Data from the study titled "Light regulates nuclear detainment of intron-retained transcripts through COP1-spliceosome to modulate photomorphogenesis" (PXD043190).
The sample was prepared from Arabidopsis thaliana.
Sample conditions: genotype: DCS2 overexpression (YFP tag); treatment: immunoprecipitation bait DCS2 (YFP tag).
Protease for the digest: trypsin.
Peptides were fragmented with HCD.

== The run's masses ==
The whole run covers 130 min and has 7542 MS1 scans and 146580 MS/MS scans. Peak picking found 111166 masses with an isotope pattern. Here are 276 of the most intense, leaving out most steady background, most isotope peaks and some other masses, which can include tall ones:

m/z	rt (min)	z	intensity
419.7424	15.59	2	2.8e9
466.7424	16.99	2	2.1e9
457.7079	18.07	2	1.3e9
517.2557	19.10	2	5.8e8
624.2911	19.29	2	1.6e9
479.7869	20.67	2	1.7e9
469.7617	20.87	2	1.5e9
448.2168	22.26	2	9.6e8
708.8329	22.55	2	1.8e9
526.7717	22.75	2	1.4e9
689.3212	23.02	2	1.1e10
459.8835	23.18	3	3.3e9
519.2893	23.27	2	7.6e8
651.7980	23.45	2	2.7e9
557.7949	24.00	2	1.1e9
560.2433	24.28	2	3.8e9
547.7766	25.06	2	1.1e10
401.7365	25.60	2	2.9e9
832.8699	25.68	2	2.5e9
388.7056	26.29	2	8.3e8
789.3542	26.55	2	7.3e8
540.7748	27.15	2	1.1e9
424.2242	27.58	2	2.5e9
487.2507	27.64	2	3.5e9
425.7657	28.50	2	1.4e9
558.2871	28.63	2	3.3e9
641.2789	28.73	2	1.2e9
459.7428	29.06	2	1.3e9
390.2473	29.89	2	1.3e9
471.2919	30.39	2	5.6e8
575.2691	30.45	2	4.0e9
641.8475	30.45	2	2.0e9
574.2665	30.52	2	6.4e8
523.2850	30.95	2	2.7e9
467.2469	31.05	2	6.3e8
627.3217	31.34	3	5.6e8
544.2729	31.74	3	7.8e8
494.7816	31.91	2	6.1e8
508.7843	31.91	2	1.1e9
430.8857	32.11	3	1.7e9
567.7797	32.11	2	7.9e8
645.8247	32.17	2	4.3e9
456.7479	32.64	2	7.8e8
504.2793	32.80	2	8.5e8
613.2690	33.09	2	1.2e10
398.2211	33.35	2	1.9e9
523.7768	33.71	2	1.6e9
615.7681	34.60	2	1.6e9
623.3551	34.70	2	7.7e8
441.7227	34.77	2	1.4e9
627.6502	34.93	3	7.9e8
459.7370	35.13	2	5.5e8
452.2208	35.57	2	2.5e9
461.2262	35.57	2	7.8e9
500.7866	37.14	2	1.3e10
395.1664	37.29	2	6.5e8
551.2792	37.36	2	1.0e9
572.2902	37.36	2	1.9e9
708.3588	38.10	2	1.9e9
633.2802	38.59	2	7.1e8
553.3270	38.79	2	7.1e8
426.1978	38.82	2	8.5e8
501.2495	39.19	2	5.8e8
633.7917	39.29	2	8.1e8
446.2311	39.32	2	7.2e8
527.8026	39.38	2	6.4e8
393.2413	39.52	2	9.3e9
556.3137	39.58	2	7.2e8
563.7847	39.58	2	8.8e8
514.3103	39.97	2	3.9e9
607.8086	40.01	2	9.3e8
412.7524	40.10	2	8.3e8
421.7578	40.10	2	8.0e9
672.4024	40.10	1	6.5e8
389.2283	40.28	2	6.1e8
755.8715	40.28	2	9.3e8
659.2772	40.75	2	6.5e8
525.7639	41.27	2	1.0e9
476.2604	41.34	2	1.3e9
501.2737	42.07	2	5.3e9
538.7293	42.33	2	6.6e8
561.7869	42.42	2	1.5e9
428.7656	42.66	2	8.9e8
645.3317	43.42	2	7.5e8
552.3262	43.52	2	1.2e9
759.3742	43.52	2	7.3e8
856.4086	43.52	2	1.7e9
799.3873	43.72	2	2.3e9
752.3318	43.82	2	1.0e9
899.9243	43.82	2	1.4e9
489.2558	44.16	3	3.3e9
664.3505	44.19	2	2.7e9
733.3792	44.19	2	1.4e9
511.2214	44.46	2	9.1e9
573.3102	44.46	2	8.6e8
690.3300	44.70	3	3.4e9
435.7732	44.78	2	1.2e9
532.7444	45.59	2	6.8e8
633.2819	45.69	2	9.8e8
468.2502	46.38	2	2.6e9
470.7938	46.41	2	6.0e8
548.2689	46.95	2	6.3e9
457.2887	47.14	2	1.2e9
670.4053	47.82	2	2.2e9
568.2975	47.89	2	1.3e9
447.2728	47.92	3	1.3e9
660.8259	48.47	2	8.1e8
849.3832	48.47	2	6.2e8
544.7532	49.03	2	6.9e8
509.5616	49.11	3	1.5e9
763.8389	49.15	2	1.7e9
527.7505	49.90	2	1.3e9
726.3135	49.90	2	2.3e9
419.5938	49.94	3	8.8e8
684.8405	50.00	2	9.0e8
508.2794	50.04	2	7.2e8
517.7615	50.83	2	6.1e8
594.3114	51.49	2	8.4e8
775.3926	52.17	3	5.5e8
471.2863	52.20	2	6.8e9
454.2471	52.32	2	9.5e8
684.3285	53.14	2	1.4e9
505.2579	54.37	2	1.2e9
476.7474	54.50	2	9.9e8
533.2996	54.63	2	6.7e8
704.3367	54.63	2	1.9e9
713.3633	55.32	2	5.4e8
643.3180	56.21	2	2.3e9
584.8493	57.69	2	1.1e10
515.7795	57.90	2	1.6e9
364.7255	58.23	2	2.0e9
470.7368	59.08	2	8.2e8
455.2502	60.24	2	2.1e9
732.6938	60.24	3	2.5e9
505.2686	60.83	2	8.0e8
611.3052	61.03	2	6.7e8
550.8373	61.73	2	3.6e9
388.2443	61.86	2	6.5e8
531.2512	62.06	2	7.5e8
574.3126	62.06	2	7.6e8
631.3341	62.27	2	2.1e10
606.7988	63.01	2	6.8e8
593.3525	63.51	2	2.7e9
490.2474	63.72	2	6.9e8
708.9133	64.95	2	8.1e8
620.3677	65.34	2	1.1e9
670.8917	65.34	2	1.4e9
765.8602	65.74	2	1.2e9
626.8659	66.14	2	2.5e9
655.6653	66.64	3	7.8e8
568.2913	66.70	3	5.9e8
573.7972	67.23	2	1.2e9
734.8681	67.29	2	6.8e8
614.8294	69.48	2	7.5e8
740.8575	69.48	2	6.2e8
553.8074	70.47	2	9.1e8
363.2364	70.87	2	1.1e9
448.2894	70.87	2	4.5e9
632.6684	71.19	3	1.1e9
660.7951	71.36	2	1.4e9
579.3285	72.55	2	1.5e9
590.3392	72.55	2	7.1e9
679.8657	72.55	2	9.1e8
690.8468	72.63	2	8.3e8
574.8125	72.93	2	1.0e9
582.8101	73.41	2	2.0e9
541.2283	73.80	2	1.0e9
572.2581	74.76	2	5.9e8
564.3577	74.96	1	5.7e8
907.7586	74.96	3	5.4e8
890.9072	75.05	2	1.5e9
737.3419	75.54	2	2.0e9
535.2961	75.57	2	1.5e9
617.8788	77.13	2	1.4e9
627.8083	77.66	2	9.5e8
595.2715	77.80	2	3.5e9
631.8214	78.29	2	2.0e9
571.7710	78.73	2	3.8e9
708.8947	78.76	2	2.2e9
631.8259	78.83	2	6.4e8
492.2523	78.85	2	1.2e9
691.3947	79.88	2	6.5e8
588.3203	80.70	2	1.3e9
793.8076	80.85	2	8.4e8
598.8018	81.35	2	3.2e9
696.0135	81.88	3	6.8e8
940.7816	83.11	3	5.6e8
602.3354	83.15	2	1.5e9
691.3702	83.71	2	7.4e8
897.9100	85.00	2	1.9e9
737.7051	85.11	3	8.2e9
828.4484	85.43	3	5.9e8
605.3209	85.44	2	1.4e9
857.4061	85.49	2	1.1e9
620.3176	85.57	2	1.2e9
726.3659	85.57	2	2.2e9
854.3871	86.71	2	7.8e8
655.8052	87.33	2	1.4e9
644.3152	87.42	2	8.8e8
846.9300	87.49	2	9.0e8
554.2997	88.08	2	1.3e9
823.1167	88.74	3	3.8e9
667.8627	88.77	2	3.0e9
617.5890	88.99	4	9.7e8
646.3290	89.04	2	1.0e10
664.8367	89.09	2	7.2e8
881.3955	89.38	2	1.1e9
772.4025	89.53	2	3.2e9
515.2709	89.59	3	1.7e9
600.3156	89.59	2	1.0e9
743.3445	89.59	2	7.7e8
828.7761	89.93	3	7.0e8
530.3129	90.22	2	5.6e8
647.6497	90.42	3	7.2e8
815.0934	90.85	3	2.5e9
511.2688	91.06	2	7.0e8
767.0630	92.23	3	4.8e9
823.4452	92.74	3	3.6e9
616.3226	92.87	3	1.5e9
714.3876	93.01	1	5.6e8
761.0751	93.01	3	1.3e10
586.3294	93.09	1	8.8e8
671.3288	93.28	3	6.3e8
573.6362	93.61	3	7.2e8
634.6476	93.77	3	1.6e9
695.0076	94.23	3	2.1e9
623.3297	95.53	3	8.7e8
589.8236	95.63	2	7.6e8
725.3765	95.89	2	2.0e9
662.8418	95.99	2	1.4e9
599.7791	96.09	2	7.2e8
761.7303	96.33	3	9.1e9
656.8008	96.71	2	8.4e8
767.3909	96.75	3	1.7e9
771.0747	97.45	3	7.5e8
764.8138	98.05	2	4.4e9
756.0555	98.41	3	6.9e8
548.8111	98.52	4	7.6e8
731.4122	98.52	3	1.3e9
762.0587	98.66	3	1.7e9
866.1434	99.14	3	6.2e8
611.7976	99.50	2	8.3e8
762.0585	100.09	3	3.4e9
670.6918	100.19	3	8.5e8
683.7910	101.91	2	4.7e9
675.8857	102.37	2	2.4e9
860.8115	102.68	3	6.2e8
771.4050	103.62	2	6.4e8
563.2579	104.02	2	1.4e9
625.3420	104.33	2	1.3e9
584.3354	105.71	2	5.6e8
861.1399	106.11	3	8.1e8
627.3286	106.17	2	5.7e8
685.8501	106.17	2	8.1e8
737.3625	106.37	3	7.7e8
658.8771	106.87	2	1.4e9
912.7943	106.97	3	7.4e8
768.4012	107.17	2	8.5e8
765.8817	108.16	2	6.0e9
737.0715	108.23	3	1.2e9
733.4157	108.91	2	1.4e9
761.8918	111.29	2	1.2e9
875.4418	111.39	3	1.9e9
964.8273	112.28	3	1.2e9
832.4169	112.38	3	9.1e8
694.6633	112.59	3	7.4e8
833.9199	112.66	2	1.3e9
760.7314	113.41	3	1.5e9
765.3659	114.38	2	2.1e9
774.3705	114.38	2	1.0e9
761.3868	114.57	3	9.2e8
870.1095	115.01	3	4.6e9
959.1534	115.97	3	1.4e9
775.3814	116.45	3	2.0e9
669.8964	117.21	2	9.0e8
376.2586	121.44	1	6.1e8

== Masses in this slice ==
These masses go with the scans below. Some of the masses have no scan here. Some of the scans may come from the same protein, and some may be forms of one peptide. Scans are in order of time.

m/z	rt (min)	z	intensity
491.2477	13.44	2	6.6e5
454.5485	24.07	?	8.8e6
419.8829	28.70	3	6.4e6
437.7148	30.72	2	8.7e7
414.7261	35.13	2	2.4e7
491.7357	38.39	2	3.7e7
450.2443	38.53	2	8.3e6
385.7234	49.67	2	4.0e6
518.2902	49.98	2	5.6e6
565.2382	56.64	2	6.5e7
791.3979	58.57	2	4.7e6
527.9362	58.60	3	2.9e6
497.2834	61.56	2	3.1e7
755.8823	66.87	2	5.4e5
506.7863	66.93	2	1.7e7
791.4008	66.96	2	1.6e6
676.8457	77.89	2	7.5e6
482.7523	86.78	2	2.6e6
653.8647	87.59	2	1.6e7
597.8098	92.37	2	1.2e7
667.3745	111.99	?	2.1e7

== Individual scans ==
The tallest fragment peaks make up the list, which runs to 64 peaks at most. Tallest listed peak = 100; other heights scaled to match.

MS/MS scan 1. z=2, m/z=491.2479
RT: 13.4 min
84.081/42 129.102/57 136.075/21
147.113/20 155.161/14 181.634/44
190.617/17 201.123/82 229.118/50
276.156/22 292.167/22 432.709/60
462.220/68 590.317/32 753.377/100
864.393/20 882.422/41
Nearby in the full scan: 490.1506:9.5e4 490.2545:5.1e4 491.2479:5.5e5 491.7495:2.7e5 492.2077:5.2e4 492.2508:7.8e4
Shortlist:
- VEYKGEEK | 0.99
Protein: Heat shock 70 kDa protein 1 (HSP70-1, P22953) (or a close relative)
Fragment assignments: 753.38 y6; 201.12 a2; 462.22 y4; 432.71 y7-H2O(2+); 129.10 y1-H2O; 229.12 b2; 84.08 imm K-NH3; 882.42 y7; 590.32 y5; 292.17 YK internal; 276.16 y2; 136.08 imm Y; 147.11 y1

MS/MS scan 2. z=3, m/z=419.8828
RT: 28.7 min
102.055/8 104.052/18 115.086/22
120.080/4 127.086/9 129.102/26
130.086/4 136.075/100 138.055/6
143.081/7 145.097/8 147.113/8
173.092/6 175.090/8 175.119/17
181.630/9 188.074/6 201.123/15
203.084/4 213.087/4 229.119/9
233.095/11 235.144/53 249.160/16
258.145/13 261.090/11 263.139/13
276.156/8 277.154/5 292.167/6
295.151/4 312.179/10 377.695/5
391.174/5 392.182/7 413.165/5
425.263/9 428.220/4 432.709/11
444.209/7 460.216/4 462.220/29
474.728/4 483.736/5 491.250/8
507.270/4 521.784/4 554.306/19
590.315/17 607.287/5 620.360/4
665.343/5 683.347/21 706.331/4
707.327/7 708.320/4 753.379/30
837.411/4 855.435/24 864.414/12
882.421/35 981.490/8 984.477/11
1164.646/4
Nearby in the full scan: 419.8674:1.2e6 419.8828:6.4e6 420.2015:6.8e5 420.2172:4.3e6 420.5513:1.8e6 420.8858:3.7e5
Against scan 1, the neutral mass is about 276.15 Da heavier. Recurring here: scan 1's y1, y2, y4, y5, y6 and y7.
Shortlist:
- IYVEYKGEEK | 0.99
Protein: Heat shock 70 kDa protein 1 (HSP70-1, P22953)
Fragment assignments: 136.08 imm Y; 235.14 YV-CO internal; 882.42 y7; 753.38 y6; 462.22 y4; 129.10 y1-H2O; 590.32 y5; 249.16 a2; 201.12 VE-CO internal; 258.15 y2-H2O; 263.14 YV internal; 864.41 y7-H2O; 432.71 y7-H2O(2+); 229.12 VE internal; 147.11 y1; 491.25 y8(2+); 981.49 y8; 276.16 y2; 102.06 imm E; 392.18 YVE internal; 444.21 y4-H2O; 292.17 YK internal; 277.15 b2; 130.09 y1-NH3

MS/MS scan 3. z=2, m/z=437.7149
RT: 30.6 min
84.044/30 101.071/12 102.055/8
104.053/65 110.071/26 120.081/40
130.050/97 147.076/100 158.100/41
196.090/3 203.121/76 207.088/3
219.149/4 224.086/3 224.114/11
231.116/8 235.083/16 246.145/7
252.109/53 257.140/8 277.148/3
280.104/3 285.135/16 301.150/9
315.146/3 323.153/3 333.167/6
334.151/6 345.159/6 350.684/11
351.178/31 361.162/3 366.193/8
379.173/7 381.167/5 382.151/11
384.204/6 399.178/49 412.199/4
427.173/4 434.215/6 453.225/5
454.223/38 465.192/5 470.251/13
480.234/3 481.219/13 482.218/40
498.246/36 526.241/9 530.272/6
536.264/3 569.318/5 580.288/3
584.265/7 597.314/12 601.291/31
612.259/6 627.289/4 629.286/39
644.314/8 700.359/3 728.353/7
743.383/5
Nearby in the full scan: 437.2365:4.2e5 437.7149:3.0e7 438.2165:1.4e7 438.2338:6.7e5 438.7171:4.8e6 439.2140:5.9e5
Shortlist:
- MVNHFVQ | 0.98
Protein: Heat shock 70 kDa protein 1 (HSP70-1, P22953) (or a close relative)
Fragment assignments: 147.08 y1; 130.05 y1-NH3; 203.12 a2; 104.05 imm M; 252.11 NH internal; 399.18 NHF internal; 482.22 b4; 120.08 imm F; 629.29 b5; 454.22 a4; 498.25 VNHF internal; 351.18 VNH internal; 601.29 a5; 84.04 imm Q-NH3; 110.07 imm H; 285.14 HF internal; 101.07 imm Q; 224.11 NH-CO internal; 231.12 b2; 644.31 y5; 257.14 HF-CO internal; 728.35 b6; 246.15 y2; 384.20 HFV internal; 530.27 y4; 345.16 b3; 612.26 b5-NH3; 743.38 y6; 465.19 b4-NH3; 627.29 y5-NH3; 700.36 a6; 315.15 b5(2+)

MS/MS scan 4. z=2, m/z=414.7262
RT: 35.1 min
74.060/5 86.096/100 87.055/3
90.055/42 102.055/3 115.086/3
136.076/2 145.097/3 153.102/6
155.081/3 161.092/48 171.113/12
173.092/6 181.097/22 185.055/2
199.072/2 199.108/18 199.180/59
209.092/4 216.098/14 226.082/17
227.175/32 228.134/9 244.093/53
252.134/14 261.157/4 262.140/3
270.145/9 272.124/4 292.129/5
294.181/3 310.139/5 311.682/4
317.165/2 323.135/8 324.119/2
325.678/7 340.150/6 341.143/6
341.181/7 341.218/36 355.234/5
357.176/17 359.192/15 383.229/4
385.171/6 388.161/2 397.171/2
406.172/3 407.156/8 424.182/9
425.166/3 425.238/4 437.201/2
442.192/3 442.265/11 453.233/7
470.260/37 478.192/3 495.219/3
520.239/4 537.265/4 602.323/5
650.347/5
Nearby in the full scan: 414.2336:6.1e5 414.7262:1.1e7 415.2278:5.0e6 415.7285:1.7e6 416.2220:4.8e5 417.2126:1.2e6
Shortlist:
- IINEPTAA | 0.99
Protein: Heat shock 70 kDa protein 1 (HSP70-1, P22953) (or a close relative)
Fragment assignments: 86.10 imm L/I; 199.18 a2; 244.09 NE internal; 161.09 y2; 90.06 y1; 470.26 b4; 341.22 b3; 227.18 b2; 181.10 PT-H2O internal; 199.11 PT internal; 226.08 NE-H2O internal; 357.18 INE internal; 359.19 y4; 252.13 PTA-H2O internal; 216.10 NE-CO internal; 171.11 PT-CO internal; 442.27 a4; 228.13 IN internal; 270.15 PTA internal; 323.14 NEP-H2O internal; 341.18 y4-H2O; 453.23 b4-NH3; 173.09 TA internal; 341.14 NEP internal; 74.06 imm T; 650.35 b6-H2O; 262.14 y3; 87.06 imm N; 145.10 TA-CO internal; 155.08 TA-H2O internal; 442.19 NEPT internal; 102.06 imm E

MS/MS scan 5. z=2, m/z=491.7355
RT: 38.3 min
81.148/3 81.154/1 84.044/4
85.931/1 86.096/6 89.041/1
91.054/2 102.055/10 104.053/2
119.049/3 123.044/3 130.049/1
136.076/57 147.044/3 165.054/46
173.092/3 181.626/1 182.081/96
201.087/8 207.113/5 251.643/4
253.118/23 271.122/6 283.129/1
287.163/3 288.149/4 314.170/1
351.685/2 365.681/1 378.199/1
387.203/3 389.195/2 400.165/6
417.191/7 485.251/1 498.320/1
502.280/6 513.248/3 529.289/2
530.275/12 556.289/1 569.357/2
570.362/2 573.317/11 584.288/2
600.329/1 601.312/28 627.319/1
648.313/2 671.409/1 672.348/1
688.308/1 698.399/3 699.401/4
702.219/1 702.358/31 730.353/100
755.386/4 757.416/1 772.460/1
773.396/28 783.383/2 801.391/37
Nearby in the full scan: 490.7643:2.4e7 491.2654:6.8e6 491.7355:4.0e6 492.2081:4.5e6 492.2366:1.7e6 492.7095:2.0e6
Shortlist:
- MREIAEAY | 0.99
Protein: Heat shock 70 kDa protein 1 (HSP70-1, P22953) (or a close relative)
Fragment assignments: 730.35 b6; 182.08 y1; 136.08 imm Y; 801.39 b7; 702.36 a6; 773.40 a7; 601.31 b5; 253.12 y2; 530.28 b4; 573.32 a5; 102.06 imm E; 201.09 AE internal; 417.19 b3; 86.10 imm L/I; 400.17 b3-NH3; 271.12 b2-NH3; 502.28 a4; 84.04 imm E-H2O; 288.15 b2; 173.09 AE-CO internal; 513.25 b4-NH3; 584.29 b5-NH3; 389.20 a3; 104.05 imm M; 783.38 b7-H2O; 365.68 b6(2+); 314.17 EIA internal

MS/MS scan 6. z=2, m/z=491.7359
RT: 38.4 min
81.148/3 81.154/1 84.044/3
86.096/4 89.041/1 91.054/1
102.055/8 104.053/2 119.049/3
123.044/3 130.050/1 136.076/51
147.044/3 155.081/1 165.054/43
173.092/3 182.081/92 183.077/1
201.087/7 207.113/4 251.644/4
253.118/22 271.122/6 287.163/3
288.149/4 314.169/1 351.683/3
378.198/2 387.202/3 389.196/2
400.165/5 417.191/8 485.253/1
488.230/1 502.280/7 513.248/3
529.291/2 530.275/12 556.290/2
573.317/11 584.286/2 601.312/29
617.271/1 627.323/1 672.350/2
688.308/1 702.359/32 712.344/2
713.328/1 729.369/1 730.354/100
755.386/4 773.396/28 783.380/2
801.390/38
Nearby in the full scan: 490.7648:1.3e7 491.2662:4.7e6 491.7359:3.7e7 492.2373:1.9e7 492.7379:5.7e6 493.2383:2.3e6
Same precursor as scan 5 and at about the same time. Shared peaks include that scan's b2, b3, b4, b5, b6, b7, y1 and y2.
Shortlist:
- MREIAEAY | 0.99
Protein: Heat shock 70 kDa protein 1 (HSP70-1, P22953) (or a close relative)
Fragment assignments: 730.35 b6; 182.08 y1; 136.08 imm Y; 801.39 b7; 702.36 a6; 601.31 b5; 773.40 a7; 253.12 y2; 530.28 b4; 573.32 a5; 102.06 imm E; 417.19 b3; 502.28 a4; 201.09 AE internal; 271.12 b2-NH3; 400.17 b3-NH3; 86.10 imm L/I; 288.15 b2; 173.09 AE-CO internal; 84.04 imm E-H2O; 513.25 b4-NH3; 584.29 b5-NH3; 389.20 a3; 783.38 b7-H2O; 712.34 b6-H2O; 104.05 imm M; 713.33 b6-NH3; 183.08 AE-H2O internal; 314.17 EIA internal

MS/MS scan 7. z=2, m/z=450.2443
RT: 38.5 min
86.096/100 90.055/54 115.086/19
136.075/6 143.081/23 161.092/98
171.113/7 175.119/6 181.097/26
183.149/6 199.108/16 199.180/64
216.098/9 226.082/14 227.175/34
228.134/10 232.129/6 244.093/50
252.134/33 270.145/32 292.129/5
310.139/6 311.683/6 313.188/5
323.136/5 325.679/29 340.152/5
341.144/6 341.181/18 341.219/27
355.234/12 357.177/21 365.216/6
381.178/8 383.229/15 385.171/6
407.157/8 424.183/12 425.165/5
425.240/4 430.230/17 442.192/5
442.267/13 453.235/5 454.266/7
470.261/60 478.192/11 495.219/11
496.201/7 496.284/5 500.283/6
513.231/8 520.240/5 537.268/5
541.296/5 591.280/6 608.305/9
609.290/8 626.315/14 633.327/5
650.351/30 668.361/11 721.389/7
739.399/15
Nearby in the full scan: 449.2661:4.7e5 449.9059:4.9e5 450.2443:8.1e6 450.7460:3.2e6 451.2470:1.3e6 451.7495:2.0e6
Against scan 4, the neutral mass is about 71.04 Da heavier. Recurring here: scan 4's b2, b3, b4, y1 and y2. Moved by the same mass: that scan's y4 to 430.23 (y5 here).
Shortlist:
- IINEPTAAA | 0.99
Protein: Heat shock 70 kDa protein 1 (HSP70-1, P22953) (or a close relative)
Fragment assignments: 86.10 imm L/I; 161.09 y2; 199.18 a2; 470.26 b4; 90.06 y1; 244.09 NE internal; 227.18 b2; 252.13 PTA-H2O internal; 270.15 PTA internal; 650.35 b6-H2O; 341.22 b3; 181.10 PT-H2O internal; 143.08 y2-H2O; 357.18 INE internal; 341.18 PTAA internal; 430.23 y5; 199.11 PT internal; 739.40 b7; 226.08 NE-H2O internal; 442.27 a4; 668.36 b6; 228.13 IN internal; 216.10 NE-CO internal; 721.39 b7-H2O; 171.11 PT-CO internal; 341.14 NEP internal; 232.13 y3; 453.24 b4-NH3; 442.19 NEPT internal; 323.14 NEP-H2O internal

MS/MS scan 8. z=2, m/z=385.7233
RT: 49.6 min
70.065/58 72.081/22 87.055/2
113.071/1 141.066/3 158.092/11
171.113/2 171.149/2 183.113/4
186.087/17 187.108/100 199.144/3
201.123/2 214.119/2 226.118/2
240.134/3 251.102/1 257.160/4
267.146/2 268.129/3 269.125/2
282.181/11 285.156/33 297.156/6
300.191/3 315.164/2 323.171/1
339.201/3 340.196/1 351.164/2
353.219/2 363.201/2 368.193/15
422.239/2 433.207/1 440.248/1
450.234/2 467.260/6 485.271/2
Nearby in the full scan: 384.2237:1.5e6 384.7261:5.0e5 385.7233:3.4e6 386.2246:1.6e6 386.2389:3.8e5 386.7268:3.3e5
Shortlist:
- NAVVTVPA | 0.90
Protein: Heat shock 70 kDa protein 1 (HSP70-1, P22953) (or a close relative)
Fragment assignments: 187.11 y2; 70.07 imm P; 285.16 b3; 72.08 imm V; 186.09 b2; 282.18 VVT-H2O internal; 158.09 a2; 467.26 b5-H2O; 257.16 a3; 183.11 VT-H2O internal; 268.13 b3-NH3; 300.19 VVT internal; 199.14 VV internal; 201.12 VT internal; 485.27 b5; 171.15 VV-CO internal; 171.11 AV internal; 267.15 b3-H2O; 87.06 a1

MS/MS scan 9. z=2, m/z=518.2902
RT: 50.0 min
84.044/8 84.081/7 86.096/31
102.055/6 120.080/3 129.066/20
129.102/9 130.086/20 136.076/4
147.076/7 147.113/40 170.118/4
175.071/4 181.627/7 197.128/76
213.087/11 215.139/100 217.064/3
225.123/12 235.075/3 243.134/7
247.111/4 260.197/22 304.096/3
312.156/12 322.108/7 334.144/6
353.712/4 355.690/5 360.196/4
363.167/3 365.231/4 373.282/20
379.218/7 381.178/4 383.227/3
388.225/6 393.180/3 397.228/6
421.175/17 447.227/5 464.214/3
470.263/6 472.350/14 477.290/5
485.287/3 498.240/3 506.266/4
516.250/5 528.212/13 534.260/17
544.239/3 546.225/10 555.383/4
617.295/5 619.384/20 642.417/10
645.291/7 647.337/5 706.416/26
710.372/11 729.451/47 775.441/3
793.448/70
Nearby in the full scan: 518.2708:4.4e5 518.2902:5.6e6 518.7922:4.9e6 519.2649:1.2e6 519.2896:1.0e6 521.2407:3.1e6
Shortlist:
- EISSM[+15.9949]VLIK | 0.99
Protein: Heat shock 70 kDa protein 1 (HSP70-1, P22953) (or a close relative)
Fragment assignments: 215.14 a2; 793.45 y7; 729.45 y7-CH4SO; 147.11 y1; 86.10 imm L/I; 706.42 y6; 260.20 y2; 619.38 y5; 130.09 y1-NH3; 373.28 y3; 421.18 SSM[+15.9949]V internal; 472.35 y4; 225.12 b2-H2O; 312.16 b3-H2O; 642.42 y6-CH4SO; 546.23 b5-H2O; 129.10 y1-H2O; 84.04 imm E-H2O; 243.13 b2; 147.08 SS-CO internal; 645.29 b6-H2O; 322.11 SSM[+15.9949] internal; 84.08 imm K-NH3; 397.23 y7(2+); 388.23 y7-H2O(2+); 102.06 a1; 334.14 SM[+15.9949]V internal; 447.23 SM[+15.9949]VL internal; 353.71 y6(2+); 360.20 M[+15.9949]VL internal; 175.07 SS internal; 365.23 y7-CH4SO(2+); 555.38 y5-CH4SO; 247.11 M[+15.9949]V internal; 775.44 y7-H2O; 235.08 SM[+15.9949] internal; 304.10 SSM[+15.9949]-H2O internal; 217.06 SM[+15.9949]-H2O internal

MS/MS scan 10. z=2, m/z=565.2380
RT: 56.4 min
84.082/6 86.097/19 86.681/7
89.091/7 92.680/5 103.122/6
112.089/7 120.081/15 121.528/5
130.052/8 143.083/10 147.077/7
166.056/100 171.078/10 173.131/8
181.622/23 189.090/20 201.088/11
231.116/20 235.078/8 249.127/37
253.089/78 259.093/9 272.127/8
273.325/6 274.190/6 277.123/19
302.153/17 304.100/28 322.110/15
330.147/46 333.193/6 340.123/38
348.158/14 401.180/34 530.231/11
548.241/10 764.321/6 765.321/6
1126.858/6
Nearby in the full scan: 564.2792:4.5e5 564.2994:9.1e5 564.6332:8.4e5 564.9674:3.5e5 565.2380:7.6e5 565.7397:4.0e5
Shortlist:
- EFAAEEISSM[+15.9949] | 0.99
Protein: Heat shock 70 kDa protein 1 (HSP70-1, P22953)
Fragment assignments: 166.06 y1; 253.09 y2; 330.15 b3-H2O; 340.12 y3; 249.13 a2; 189.09 y2-CH4SO; 86.10 imm L/I; 277.12 b2; 322.11 y3-H2O; 120.08 imm F; 348.16 b3; 530.23 b5-H2O; 143.08 AA internal; 548.24 b5; 272.13 AAE internal; 235.08 y2-H2O; 764.32 y7-H2O

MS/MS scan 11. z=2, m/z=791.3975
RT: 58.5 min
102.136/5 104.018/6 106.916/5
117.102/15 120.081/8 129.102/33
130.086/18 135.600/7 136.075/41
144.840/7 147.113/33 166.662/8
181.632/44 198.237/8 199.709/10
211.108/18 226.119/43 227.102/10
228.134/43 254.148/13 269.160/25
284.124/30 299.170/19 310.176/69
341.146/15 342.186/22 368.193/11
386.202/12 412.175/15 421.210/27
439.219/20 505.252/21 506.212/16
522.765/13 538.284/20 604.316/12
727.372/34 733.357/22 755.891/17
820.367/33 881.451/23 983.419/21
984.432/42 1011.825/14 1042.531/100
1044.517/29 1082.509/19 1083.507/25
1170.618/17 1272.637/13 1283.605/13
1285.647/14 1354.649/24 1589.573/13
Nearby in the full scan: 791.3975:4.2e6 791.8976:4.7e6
Shortlist:
- AGPADKPMIYVEYK | 0.99
Protein: Heat shock 70 kDa protein 1 (HSP70-1, P22953)
Fragment assignments: 1042.53 y8; 310.18 y2; 226.12 b3; 136.08 imm Y; 727.37 y12(2+); 147.11 y1; 129.10 y1-H2O; 284.12 PAD internal; 1044.52 b10; 421.21 y3-H2O; 881.45 b9; 342.19 PMI internal; 733.36 PMIYVE internal; 505.25 PMIY internal; 439.22 y3; 538.28 y4; 130.09 y1-NH3; 755.89 y13(2+); 1170.62 y9; 341.15 GPAD internal; 412.18 b5; 1285.65 y10; 1272.64 b12; 522.77 b10(2+); 604.32 PMIYV internal

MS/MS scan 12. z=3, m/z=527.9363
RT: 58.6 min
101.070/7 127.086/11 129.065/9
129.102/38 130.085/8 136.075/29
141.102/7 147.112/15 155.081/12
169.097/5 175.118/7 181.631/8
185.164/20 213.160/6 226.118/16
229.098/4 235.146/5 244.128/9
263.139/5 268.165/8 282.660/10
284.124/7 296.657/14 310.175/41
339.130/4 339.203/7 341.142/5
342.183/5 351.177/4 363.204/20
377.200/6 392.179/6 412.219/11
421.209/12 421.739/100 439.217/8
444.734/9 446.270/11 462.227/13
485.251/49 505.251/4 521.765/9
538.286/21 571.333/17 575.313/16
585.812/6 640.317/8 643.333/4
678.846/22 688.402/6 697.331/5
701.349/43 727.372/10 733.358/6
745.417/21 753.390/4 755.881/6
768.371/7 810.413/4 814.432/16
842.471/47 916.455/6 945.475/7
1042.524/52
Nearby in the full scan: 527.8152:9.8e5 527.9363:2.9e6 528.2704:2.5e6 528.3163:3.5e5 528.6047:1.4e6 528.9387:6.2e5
Same neutral mass as scan 11, in a different charge state and at about the same time. The peaks in common include scan 11's b3, y1, y2, y3, y4, y8, y12(2+) and y13(2+).
Shortlist:
- AGPADKPMIYVEYK | 0.99
Protein: Heat shock 70 kDa protein 1 (HSP70-1, P22953)
Fragment assignments: 1042.52 y8; 485.25 y12(3+); 701.35 y5; 310.18 y2; 129.10 y1-H2O; 136.08 imm Y; 678.85 y11(2+); 538.29 y4; 226.12 b3; 814.43 y6; 147.11 y1; 421.21 y3-H2O; 412.22 PADK internal; 727.37 y12(2+); 129.07 b2; 521.77 y8(2+); 439.22 y3; 130.09 y1-NH3; 945.48 y7; 284.12 PAD internal; 101.07 a2; 768.37 b8; 733.36 PMIYVE internal; 755.88 y13(2+); 585.81 y9(2+); 392.18 YVE internal; 342.18 PMI internal; 341.14 GPAD internal; 643.33 y10(2+); 351.18 y5(2+)

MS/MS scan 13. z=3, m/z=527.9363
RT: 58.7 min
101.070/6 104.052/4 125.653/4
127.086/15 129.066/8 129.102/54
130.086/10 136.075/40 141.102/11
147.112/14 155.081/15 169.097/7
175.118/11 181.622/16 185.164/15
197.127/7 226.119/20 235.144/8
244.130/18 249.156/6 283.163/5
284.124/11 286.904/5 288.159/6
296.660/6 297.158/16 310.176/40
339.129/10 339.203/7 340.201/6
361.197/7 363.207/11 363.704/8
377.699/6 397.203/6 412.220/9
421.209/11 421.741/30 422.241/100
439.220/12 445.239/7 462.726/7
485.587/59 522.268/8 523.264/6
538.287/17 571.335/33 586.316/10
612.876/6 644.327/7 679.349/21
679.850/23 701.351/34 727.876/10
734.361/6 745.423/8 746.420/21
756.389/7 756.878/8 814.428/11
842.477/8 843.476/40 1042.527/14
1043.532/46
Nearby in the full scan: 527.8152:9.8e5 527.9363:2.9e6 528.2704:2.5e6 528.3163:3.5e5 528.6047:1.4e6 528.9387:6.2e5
Same precursor as scan 12 and at about the same time. The peaks in common include that scan's b3, y1, y2, y3, y4, y5, y6 and y8.
Shortlist:
- AGPADKPMIYVEYK | 0.99
Protein: Heat shock 70 kDa protein 1 (HSP70-1, P22953)
Fragment assignments: 129.10 y1-H2O; 136.08 imm Y; 310.18 y2; 701.35 y5; 226.12 b3; 538.29 y4; 297.16 b4; 1042.53 y8; 147.11 y1; 439.22 y3; 814.43 y6; 421.21 y3-H2O; 284.12 PAD internal; 130.09 y1-NH3; 412.22 PADK internal; 129.07 b2; 101.07 a2; 104.05 imm M

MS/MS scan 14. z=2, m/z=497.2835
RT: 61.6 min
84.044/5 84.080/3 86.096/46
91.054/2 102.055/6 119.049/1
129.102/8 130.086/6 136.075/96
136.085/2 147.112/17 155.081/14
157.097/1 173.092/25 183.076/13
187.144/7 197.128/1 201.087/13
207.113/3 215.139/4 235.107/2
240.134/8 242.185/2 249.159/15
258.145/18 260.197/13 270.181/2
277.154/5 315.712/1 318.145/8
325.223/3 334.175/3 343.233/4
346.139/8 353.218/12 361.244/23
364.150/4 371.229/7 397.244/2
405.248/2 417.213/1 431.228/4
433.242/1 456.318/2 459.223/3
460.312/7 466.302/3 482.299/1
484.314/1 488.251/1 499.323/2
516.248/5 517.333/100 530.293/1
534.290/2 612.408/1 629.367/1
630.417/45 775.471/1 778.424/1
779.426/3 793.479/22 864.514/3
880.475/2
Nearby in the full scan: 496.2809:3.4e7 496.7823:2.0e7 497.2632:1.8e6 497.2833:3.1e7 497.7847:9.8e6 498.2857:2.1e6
Shortlist:
- EAYLGVTIK | 0.99
Protein: Heat shock 70 kDa protein 1 (HSP70-1, P22953)
Fragment assignments: 517.33 y5; 136.08 imm Y; 86.10 imm L/I; 630.42 y6; 173.09 a2; 361.24 y3; 793.48 y7; 258.15 GVT internal; 147.11 y1; 249.16 YL-CO internal; 183.08 b2-H2O; 201.09 b2; 260.20 y2; 240.13 GVT-H2O internal; 346.14 b3-H2O; 129.10 y1-H2O; 460.31 y4; 187.14 TI-CO internal; 371.23 LGVT internal; 130.09 y1-NH3; 102.06 a1; 516.25 b5-H2O; 277.15 YL internal; 84.04 imm E-H2O; 343.23 y3-H2O; 215.14 TI internal; 364.15 b3; 459.22 b4-H2O; 207.11 AY-CO internal; 864.51 y8; 84.08 imm K-NH3; 334.18 YLG internal; 499.32 y5-H2O; 397.24 y7(2+); 235.11 AY internal; 242.19 y2-H2O; 270.18 LGV internal; 157.10 GV internal; 612.41 y6-H2O; 315.71 y6(2+); 775.47 y7-H2O; 433.24 YLGV internal; 197.13 TI-H2O internal

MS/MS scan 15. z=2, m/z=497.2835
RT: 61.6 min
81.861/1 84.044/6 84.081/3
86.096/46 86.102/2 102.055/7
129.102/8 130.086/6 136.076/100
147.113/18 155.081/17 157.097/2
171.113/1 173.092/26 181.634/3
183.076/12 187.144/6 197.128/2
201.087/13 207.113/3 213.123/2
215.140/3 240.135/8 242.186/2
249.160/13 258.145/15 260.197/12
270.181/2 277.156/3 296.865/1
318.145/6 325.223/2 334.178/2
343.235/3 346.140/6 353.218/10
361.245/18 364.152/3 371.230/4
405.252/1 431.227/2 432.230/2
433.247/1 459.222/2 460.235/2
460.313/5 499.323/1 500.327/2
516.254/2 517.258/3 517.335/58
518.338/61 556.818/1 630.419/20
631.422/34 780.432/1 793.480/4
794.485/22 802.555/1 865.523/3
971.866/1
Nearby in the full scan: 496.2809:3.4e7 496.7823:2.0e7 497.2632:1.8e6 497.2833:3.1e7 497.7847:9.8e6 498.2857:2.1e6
The same precursor as scan 14 and at about the same time. Recurring here: that scan's b3, y1, y2, y3, y4, y5, y6 and y7.
Shortlist:
- EAYLGVTIK | 0.99
Protein: Heat shock 70 kDa protein 1 (HSP70-1, P22953)
Fragment assignments: 136.08 imm Y; 517.34 y5; 86.10 imm L/I; 173.09 a2; 630.42 y6; 361.25 y3; 147.11 y1; 258.15 GVT internal; 201.09 b2; 249.16 YL-CO internal; 183.08 b2-H2O; 260.20 y2; 129.10 y1-H2O; 240.14 GVT-H2O internal; 102.06 a1; 187.14 TI-CO internal; 130.09 y1-NH3; 346.14 b3-H2O; 84.04 imm E-H2O; 460.31 y4; 793.48 y7; 371.23 LGVT internal; 343.24 y3-H2O; 364.15 b3; 277.16 YL internal; 84.08 imm K-NH3; 215.14 TI internal; 459.22 b4-H2O; 242.19 y2-H2O; 334.18 YLG internal; 270.18 LGV internal; 157.10 GV internal; 197.13 TI-H2O internal; 433.25 YLGV internal; 499.32 y5-H2O; 171.11 LG internal

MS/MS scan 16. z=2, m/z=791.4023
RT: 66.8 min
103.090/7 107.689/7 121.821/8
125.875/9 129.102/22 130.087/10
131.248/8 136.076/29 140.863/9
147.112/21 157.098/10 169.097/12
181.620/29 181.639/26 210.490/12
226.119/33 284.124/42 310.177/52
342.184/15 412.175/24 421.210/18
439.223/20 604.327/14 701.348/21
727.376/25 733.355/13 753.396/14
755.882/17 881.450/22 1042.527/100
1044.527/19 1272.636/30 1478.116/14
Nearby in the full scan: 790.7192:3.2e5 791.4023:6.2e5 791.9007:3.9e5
The same neutral mass as scan 12, at another charge, but 8 min later. Recurring here: that scan's b3, y1, y2, y3, y5, y8, y12(2+) and y13(2+).
Shortlist:
- AGPADKPMIYVEYK | 0.99
Protein: Heat shock 70 kDa protein 1 (HSP70-1, P22953)
Fragment assignments: 1042.53 y8; 310.18 y2; 284.12 PAD internal; 226.12 b3; 1272.64 b12; 136.08 imm Y; 727.38 y12(2+); 412.18 b5; 881.45 b9; 129.10 y1-H2O; 147.11 y1; 701.35 y5; 439.22 y3; 1044.53 b10; 421.21 y3-H2O; 755.88 y13(2+); 342.18 PMI internal; 733.36 PMIYVE internal; 169.10 PA internal; 130.09 y1-NH3

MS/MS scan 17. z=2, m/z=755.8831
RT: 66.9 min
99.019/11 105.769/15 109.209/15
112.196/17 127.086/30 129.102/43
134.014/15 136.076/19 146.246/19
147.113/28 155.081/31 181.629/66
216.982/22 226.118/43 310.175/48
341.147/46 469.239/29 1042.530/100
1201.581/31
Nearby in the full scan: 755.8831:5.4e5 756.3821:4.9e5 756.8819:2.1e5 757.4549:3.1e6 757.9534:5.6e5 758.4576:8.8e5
Against scan 11, this peptide measures about 71.03 Da lighter. Recurring here: that scan's y1, y2 and y8. Moved by the same mass: scan 11's b5 to 341.15 (b4 here).
Shortlist:
- GPADKPMIYVEYK | 0.98
Protein: Heat shock 70 kDa protein 1 (HSP70-1, P22953)
Fragment assignments: 1042.53 y8; 310.18 y2; 341.15 b4; 129.10 y1-H2O; 226.12 b3; 1201.58 b11; 155.08 b2; 127.09 a2; 469.24 b5; 147.11 y1; 136.08 imm Y

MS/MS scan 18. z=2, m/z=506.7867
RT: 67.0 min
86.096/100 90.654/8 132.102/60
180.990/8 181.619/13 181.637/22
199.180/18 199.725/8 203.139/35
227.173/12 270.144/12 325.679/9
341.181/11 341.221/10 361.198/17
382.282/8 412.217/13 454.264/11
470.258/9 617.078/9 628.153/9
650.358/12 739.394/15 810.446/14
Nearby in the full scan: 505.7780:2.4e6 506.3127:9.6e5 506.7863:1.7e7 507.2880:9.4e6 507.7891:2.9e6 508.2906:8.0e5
Shortlist:
- IINEPTAAAI | 0.50
- IINEPTAAAL | 0.50
The sequence fits with Ile and with Leu.
Protein: Heat shock 70 kDa protein 1 (HSP70-1, P22953) (or a close relative)
Fragment assignments (first sequence): 86.10 imm L/I; 132.10 y1; 203.14 y2; 199.18 a2; 739.39 b7; 810.45 b8; 412.22 PTAAA internal; 650.36 b6-H2O; 270.14 PTA internal; 227.17 b2; 341.18 PTAA internal; 341.22 b3; 470.26 b4

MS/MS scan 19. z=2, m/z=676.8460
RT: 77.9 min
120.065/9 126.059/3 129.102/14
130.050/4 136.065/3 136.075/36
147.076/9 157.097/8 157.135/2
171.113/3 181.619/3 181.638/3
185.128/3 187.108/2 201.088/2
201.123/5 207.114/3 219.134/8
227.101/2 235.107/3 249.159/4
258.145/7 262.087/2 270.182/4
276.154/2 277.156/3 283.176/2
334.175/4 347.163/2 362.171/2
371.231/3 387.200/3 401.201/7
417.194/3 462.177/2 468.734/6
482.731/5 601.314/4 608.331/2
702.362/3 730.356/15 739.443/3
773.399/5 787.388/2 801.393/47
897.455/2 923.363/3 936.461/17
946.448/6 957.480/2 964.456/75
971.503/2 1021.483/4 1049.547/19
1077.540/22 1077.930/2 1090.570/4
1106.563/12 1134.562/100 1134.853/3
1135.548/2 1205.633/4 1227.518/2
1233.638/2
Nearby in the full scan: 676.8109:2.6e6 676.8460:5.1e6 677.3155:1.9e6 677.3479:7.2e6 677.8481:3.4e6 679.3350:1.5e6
Against scan 6, this peptide measures about 370.22 Da heavier. The peaks in common include that scan's b3, b5, b6 and b7.
Shortlist:
- MREIAEAYLGVT | 0.99
Protein: Heat shock 70 kDa protein 1 (HSP70-1, P22953)
Fragment assignments: 1134.56 b10; 964.46 b8; 801.39 b7; 136.08 imm Y; 1077.54 b9; 1049.55 a9; 936.46 a8; 730.36 b6; 129.10 GV-CO internal; 1106.56 a10; 120.07 y1; 157.10 GV internal; 219.13 y2; 258.15 y3-H2O; 401.20 b7(2+); 946.45 b8-H2O; 482.73 b8(2+); 773.40 a7; 201.12 y2-H2O; 601.31 b5; 1205.63 a11; 249.16 YL-CO internal; 270.18 LGV internal; 334.18 YLG internal; 171.11 LG internal; 235.11 AY internal; 277.16 YL internal; 185.13 IA internal; 702.36 a6; 371.23 y4-H2O; 417.19 b3; 207.11 AY-CO internal; 201.09 AE internal; 276.15 y3; 1233.64 b11; 157.14 IA-CO internal

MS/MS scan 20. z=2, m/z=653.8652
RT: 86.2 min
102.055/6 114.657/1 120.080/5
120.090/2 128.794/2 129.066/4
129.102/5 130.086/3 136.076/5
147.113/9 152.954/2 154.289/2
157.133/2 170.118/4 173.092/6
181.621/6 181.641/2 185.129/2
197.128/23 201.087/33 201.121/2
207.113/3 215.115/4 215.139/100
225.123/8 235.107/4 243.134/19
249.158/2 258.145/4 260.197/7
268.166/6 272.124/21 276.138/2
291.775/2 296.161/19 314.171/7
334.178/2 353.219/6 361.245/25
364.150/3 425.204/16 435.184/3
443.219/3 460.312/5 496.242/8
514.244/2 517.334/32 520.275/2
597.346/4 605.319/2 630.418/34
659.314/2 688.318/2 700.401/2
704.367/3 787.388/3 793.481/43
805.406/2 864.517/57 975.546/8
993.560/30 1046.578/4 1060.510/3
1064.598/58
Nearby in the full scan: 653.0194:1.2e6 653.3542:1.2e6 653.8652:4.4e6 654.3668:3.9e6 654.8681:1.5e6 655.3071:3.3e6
Relative to scan 14, the neutral mass is about 313.16 Da heavier. Shared peaks include scan 14's y1, y2, y3, y4, y5, y6, y7 and y8.
Shortlist:
- EIAEAYLGVTIK | 0.99
Protein: Heat shock 70 kDa protein 1 (HSP70-1, P22953)
Fragment assignments: 215.14 a2; 1064.60 y10; 864.52 y8; 793.48 y7; 630.42 y6; 201.09 AE internal; 517.33 y5; 993.56 y9; 361.25 y3; 272.12 AEA internal; 243.13 b2; 296.16 b3-H2O; 425.20 b4-H2O; 147.11 y1; 225.12 b2-H2O; 496.24 b5-H2O; 975.55 y9-H2O; 260.20 y2; 314.17 b3; 173.09 AE-CO internal; 102.06 a1; 460.31 y4; 136.08 imm Y; 129.10 y1-H2O; 258.15 GVT internal; 1046.58 y10-H2O; 235.11 AY internal; 130.09 y1-NH3; 435.18 AEAY internal; 364.15 EAY internal; 207.11 AY-CO internal; 334.18 YLG internal; 157.13 IA-CO internal; 201.12 VT internal; 185.13 IA internal

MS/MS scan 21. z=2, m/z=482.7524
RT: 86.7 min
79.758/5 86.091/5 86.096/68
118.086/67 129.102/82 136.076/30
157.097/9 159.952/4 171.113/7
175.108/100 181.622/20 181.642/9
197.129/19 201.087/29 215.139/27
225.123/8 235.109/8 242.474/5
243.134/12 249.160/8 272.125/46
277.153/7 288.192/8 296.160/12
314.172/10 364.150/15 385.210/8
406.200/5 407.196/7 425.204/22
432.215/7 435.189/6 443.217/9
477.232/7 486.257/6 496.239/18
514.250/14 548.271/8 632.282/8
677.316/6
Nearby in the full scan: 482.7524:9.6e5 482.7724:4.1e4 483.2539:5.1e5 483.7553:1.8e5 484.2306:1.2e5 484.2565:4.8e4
Relative to scan 20, this peptide measures about 342.23 Da lighter. The peaks in common include that scan's b2 and b3. Shifted by that mass: scan 20's y4 to 118.09 (y1 here), y5 to 175.11 (y2 here), y6 to 288.19 (y3 here).
Shortlist:
- EIAEAYLGV | 0.99
Protein: Heat shock 70 kDa protein 1 (HSP70-1, P22953)
Fragment assignments: 175.11 y2; 86.10 imm L/I; 118.09 y1; 272.13 AEA internal; 136.08 imm Y; 201.09 AE internal; 215.14 a2; 425.20 b4-H2O; 496.24 b5-H2O; 364.15 EAY internal; 514.25 b5; 243.13 b2; 296.16 b3-H2O; 314.17 b3; 443.22 b4; 157.10 y2-H2O; 235.11 AY internal; 385.21 IAEA internal; 249.16 YL-CO internal; 225.12 b2-H2O; 288.19 y3; 477.23 EAYL internal; 277.15 YL internal; 171.11 LG internal; 435.19 AEAY internal; 677.32 b6; 486.26 a5

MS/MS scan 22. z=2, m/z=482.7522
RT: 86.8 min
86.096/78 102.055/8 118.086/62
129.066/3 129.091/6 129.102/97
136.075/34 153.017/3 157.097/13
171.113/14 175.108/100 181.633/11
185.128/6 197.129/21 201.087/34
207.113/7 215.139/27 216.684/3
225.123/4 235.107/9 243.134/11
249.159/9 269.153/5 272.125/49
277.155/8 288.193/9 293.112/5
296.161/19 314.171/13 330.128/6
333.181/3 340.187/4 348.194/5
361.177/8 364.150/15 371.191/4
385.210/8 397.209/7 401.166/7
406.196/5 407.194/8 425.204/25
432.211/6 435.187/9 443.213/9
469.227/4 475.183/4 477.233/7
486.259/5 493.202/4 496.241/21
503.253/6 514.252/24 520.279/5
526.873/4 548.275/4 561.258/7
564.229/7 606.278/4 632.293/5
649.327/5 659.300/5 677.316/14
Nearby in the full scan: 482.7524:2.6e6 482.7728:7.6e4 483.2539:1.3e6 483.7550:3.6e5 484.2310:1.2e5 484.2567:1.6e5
The same precursor as scan 21 and at about the same time. The peaks in common include scan 21's b2, b3, b4, b5, b6, y1, y2 and y3.
Shortlist:
- EIAEAYLGV | 0.99
Protein: Heat shock 70 kDa protein 1 (HSP70-1, P22953)
Fragment assignments: 175.11 y2; 86.10 imm L/I; 118.09 y1; 272.13 AEA internal; 201.09 AE internal; 136.08 imm Y; 215.14 a2; 425.20 b4-H2O; 514.25 b5; 496.24 b5-H2O; 296.16 b3-H2O; 364.15 EAY internal; 677.32 b6; 171.11 LG internal; 314.17 b3; 157.10 y2-H2O; 243.13 b2; 435.19 AEAY internal; 288.19 y3; 443.21 b4; 235.11 AY internal; 249.16 YL-CO internal; 385.21 IAEA internal; 102.06 a1; 277.16 YL internal; 207.11 AY-CO internal; 477.23 EAYL internal; 185.13 IA internal; 659.30 b6-H2O; 486.26 a5; 348.19 AYL internal; 225.12 b2-H2O

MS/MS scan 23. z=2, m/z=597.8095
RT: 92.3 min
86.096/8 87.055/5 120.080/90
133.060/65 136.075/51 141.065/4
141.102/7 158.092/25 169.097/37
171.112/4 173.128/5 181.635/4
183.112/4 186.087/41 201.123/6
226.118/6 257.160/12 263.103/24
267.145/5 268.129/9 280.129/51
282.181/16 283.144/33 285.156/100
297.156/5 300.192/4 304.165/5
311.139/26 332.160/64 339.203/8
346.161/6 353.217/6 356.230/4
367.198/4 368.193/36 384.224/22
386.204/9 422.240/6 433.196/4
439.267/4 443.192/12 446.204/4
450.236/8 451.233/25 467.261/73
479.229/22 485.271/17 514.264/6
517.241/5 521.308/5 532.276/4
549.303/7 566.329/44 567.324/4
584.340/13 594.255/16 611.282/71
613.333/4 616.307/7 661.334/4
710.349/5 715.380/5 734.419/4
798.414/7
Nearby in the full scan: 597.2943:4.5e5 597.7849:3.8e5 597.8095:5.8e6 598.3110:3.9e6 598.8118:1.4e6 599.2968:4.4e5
Relative to scan 8, the neutral mass is about 424.17 Da heavier. Recurring here: scan 8's b2, b3 and b5. Moved by the same mass: that scan's y2 to 611.28 (y5 here).
Shortlist:
- NAVVTVPAYFN | 0.99
Protein: Heat shock 70 kDa protein 1 (HSP70-1, P22953) (or a close relative)
Fragment assignments: 285.16 b3; 120.08 imm F; 467.26 b5-H2O; 611.28 y5; 133.06 y1; 332.16 PAY internal; 280.13 y2; 136.08 imm Y; 566.33 b6-H2O; 186.09 b2; 169.10 PA internal; 283.14 YF-CO internal; 311.14 YF internal; 158.09 a2; 263.10 y2-NH3; 479.23 PAYF internal; 384.22 b4; 485.27 b5; 282.18 VVT-H2O internal; 594.26 y5-NH3; 584.34 b6; 443.19 y3; 257.16 a3; 268.13 b3-NH3; 141.10 PA-CO internal; 201.12 VT internal; 87.06 a1; 267.15 b3-H2O; 710.35 y6; 173.13 VT-CO internal; 171.11 AV internal; 734.42 b8-H2O; 300.19 VVT internal; 183.11 VT-H2O internal; 356.23 a4; 367.20 b4-NH3

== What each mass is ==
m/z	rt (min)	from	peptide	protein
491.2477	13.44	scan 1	VEYKGEEK	HSP70-1 (or a close relative)
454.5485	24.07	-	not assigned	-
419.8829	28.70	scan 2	IYVEYKGEEK	HSP70-1
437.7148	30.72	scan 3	MVNHFVQ	HSP70-1 (or a close relative)
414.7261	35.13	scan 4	IINEPTAA	HSP70-1 (or a close relative)
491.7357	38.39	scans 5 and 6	MREIAEAY	HSP70-1 (or a close relative)
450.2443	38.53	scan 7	IINEPTAAA	HSP70-1 (or a close relative)
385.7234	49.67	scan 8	NAVVTVPA	HSP70-1 (or a close relative)
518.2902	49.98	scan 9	EISSM[+15.9949]VLIK	HSP70-1 (or a close relative)
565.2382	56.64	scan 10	EFAAEEISSM[+15.9949]	HSP70-1
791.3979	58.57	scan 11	AGPADKPMIYVEYK	HSP70-1
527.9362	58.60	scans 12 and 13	AGPADKPMIYVEYK	HSP70-1
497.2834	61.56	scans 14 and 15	EAYLGVTIK	HSP70-1
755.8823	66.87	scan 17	GPADKPMIYVEYK	HSP70-1
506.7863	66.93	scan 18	IINEPTAAAI (I or L uncertain)	HSP70-1 (or a close relative)
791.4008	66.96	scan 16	AGPADKPMIYVEYK	HSP70-1
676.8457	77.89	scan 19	MREIAEAYLGVT	HSP70-1
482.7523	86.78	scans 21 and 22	EIAEAYLGV	HSP70-1
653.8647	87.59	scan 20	EIAEAYLGVTIK	HSP70-1
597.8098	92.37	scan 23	NAVVTVPAYFN	HSP70-1 (or a close relative)
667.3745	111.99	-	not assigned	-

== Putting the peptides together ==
- Scans 1, 2, 3, 4, 5, 6, 7, 8, 9, 10, 11, 12, 13, 14, 15, 16, 17, 18, 19, 20, 21, 22 and 23: 17 peptides of Heat shock 70 kDa protein 1 (HSP70-1, P22953). These scans cover residues 99-155, 176-185 and 243-249 of its 651 residues. 9 of the peptides could also come from a close relative.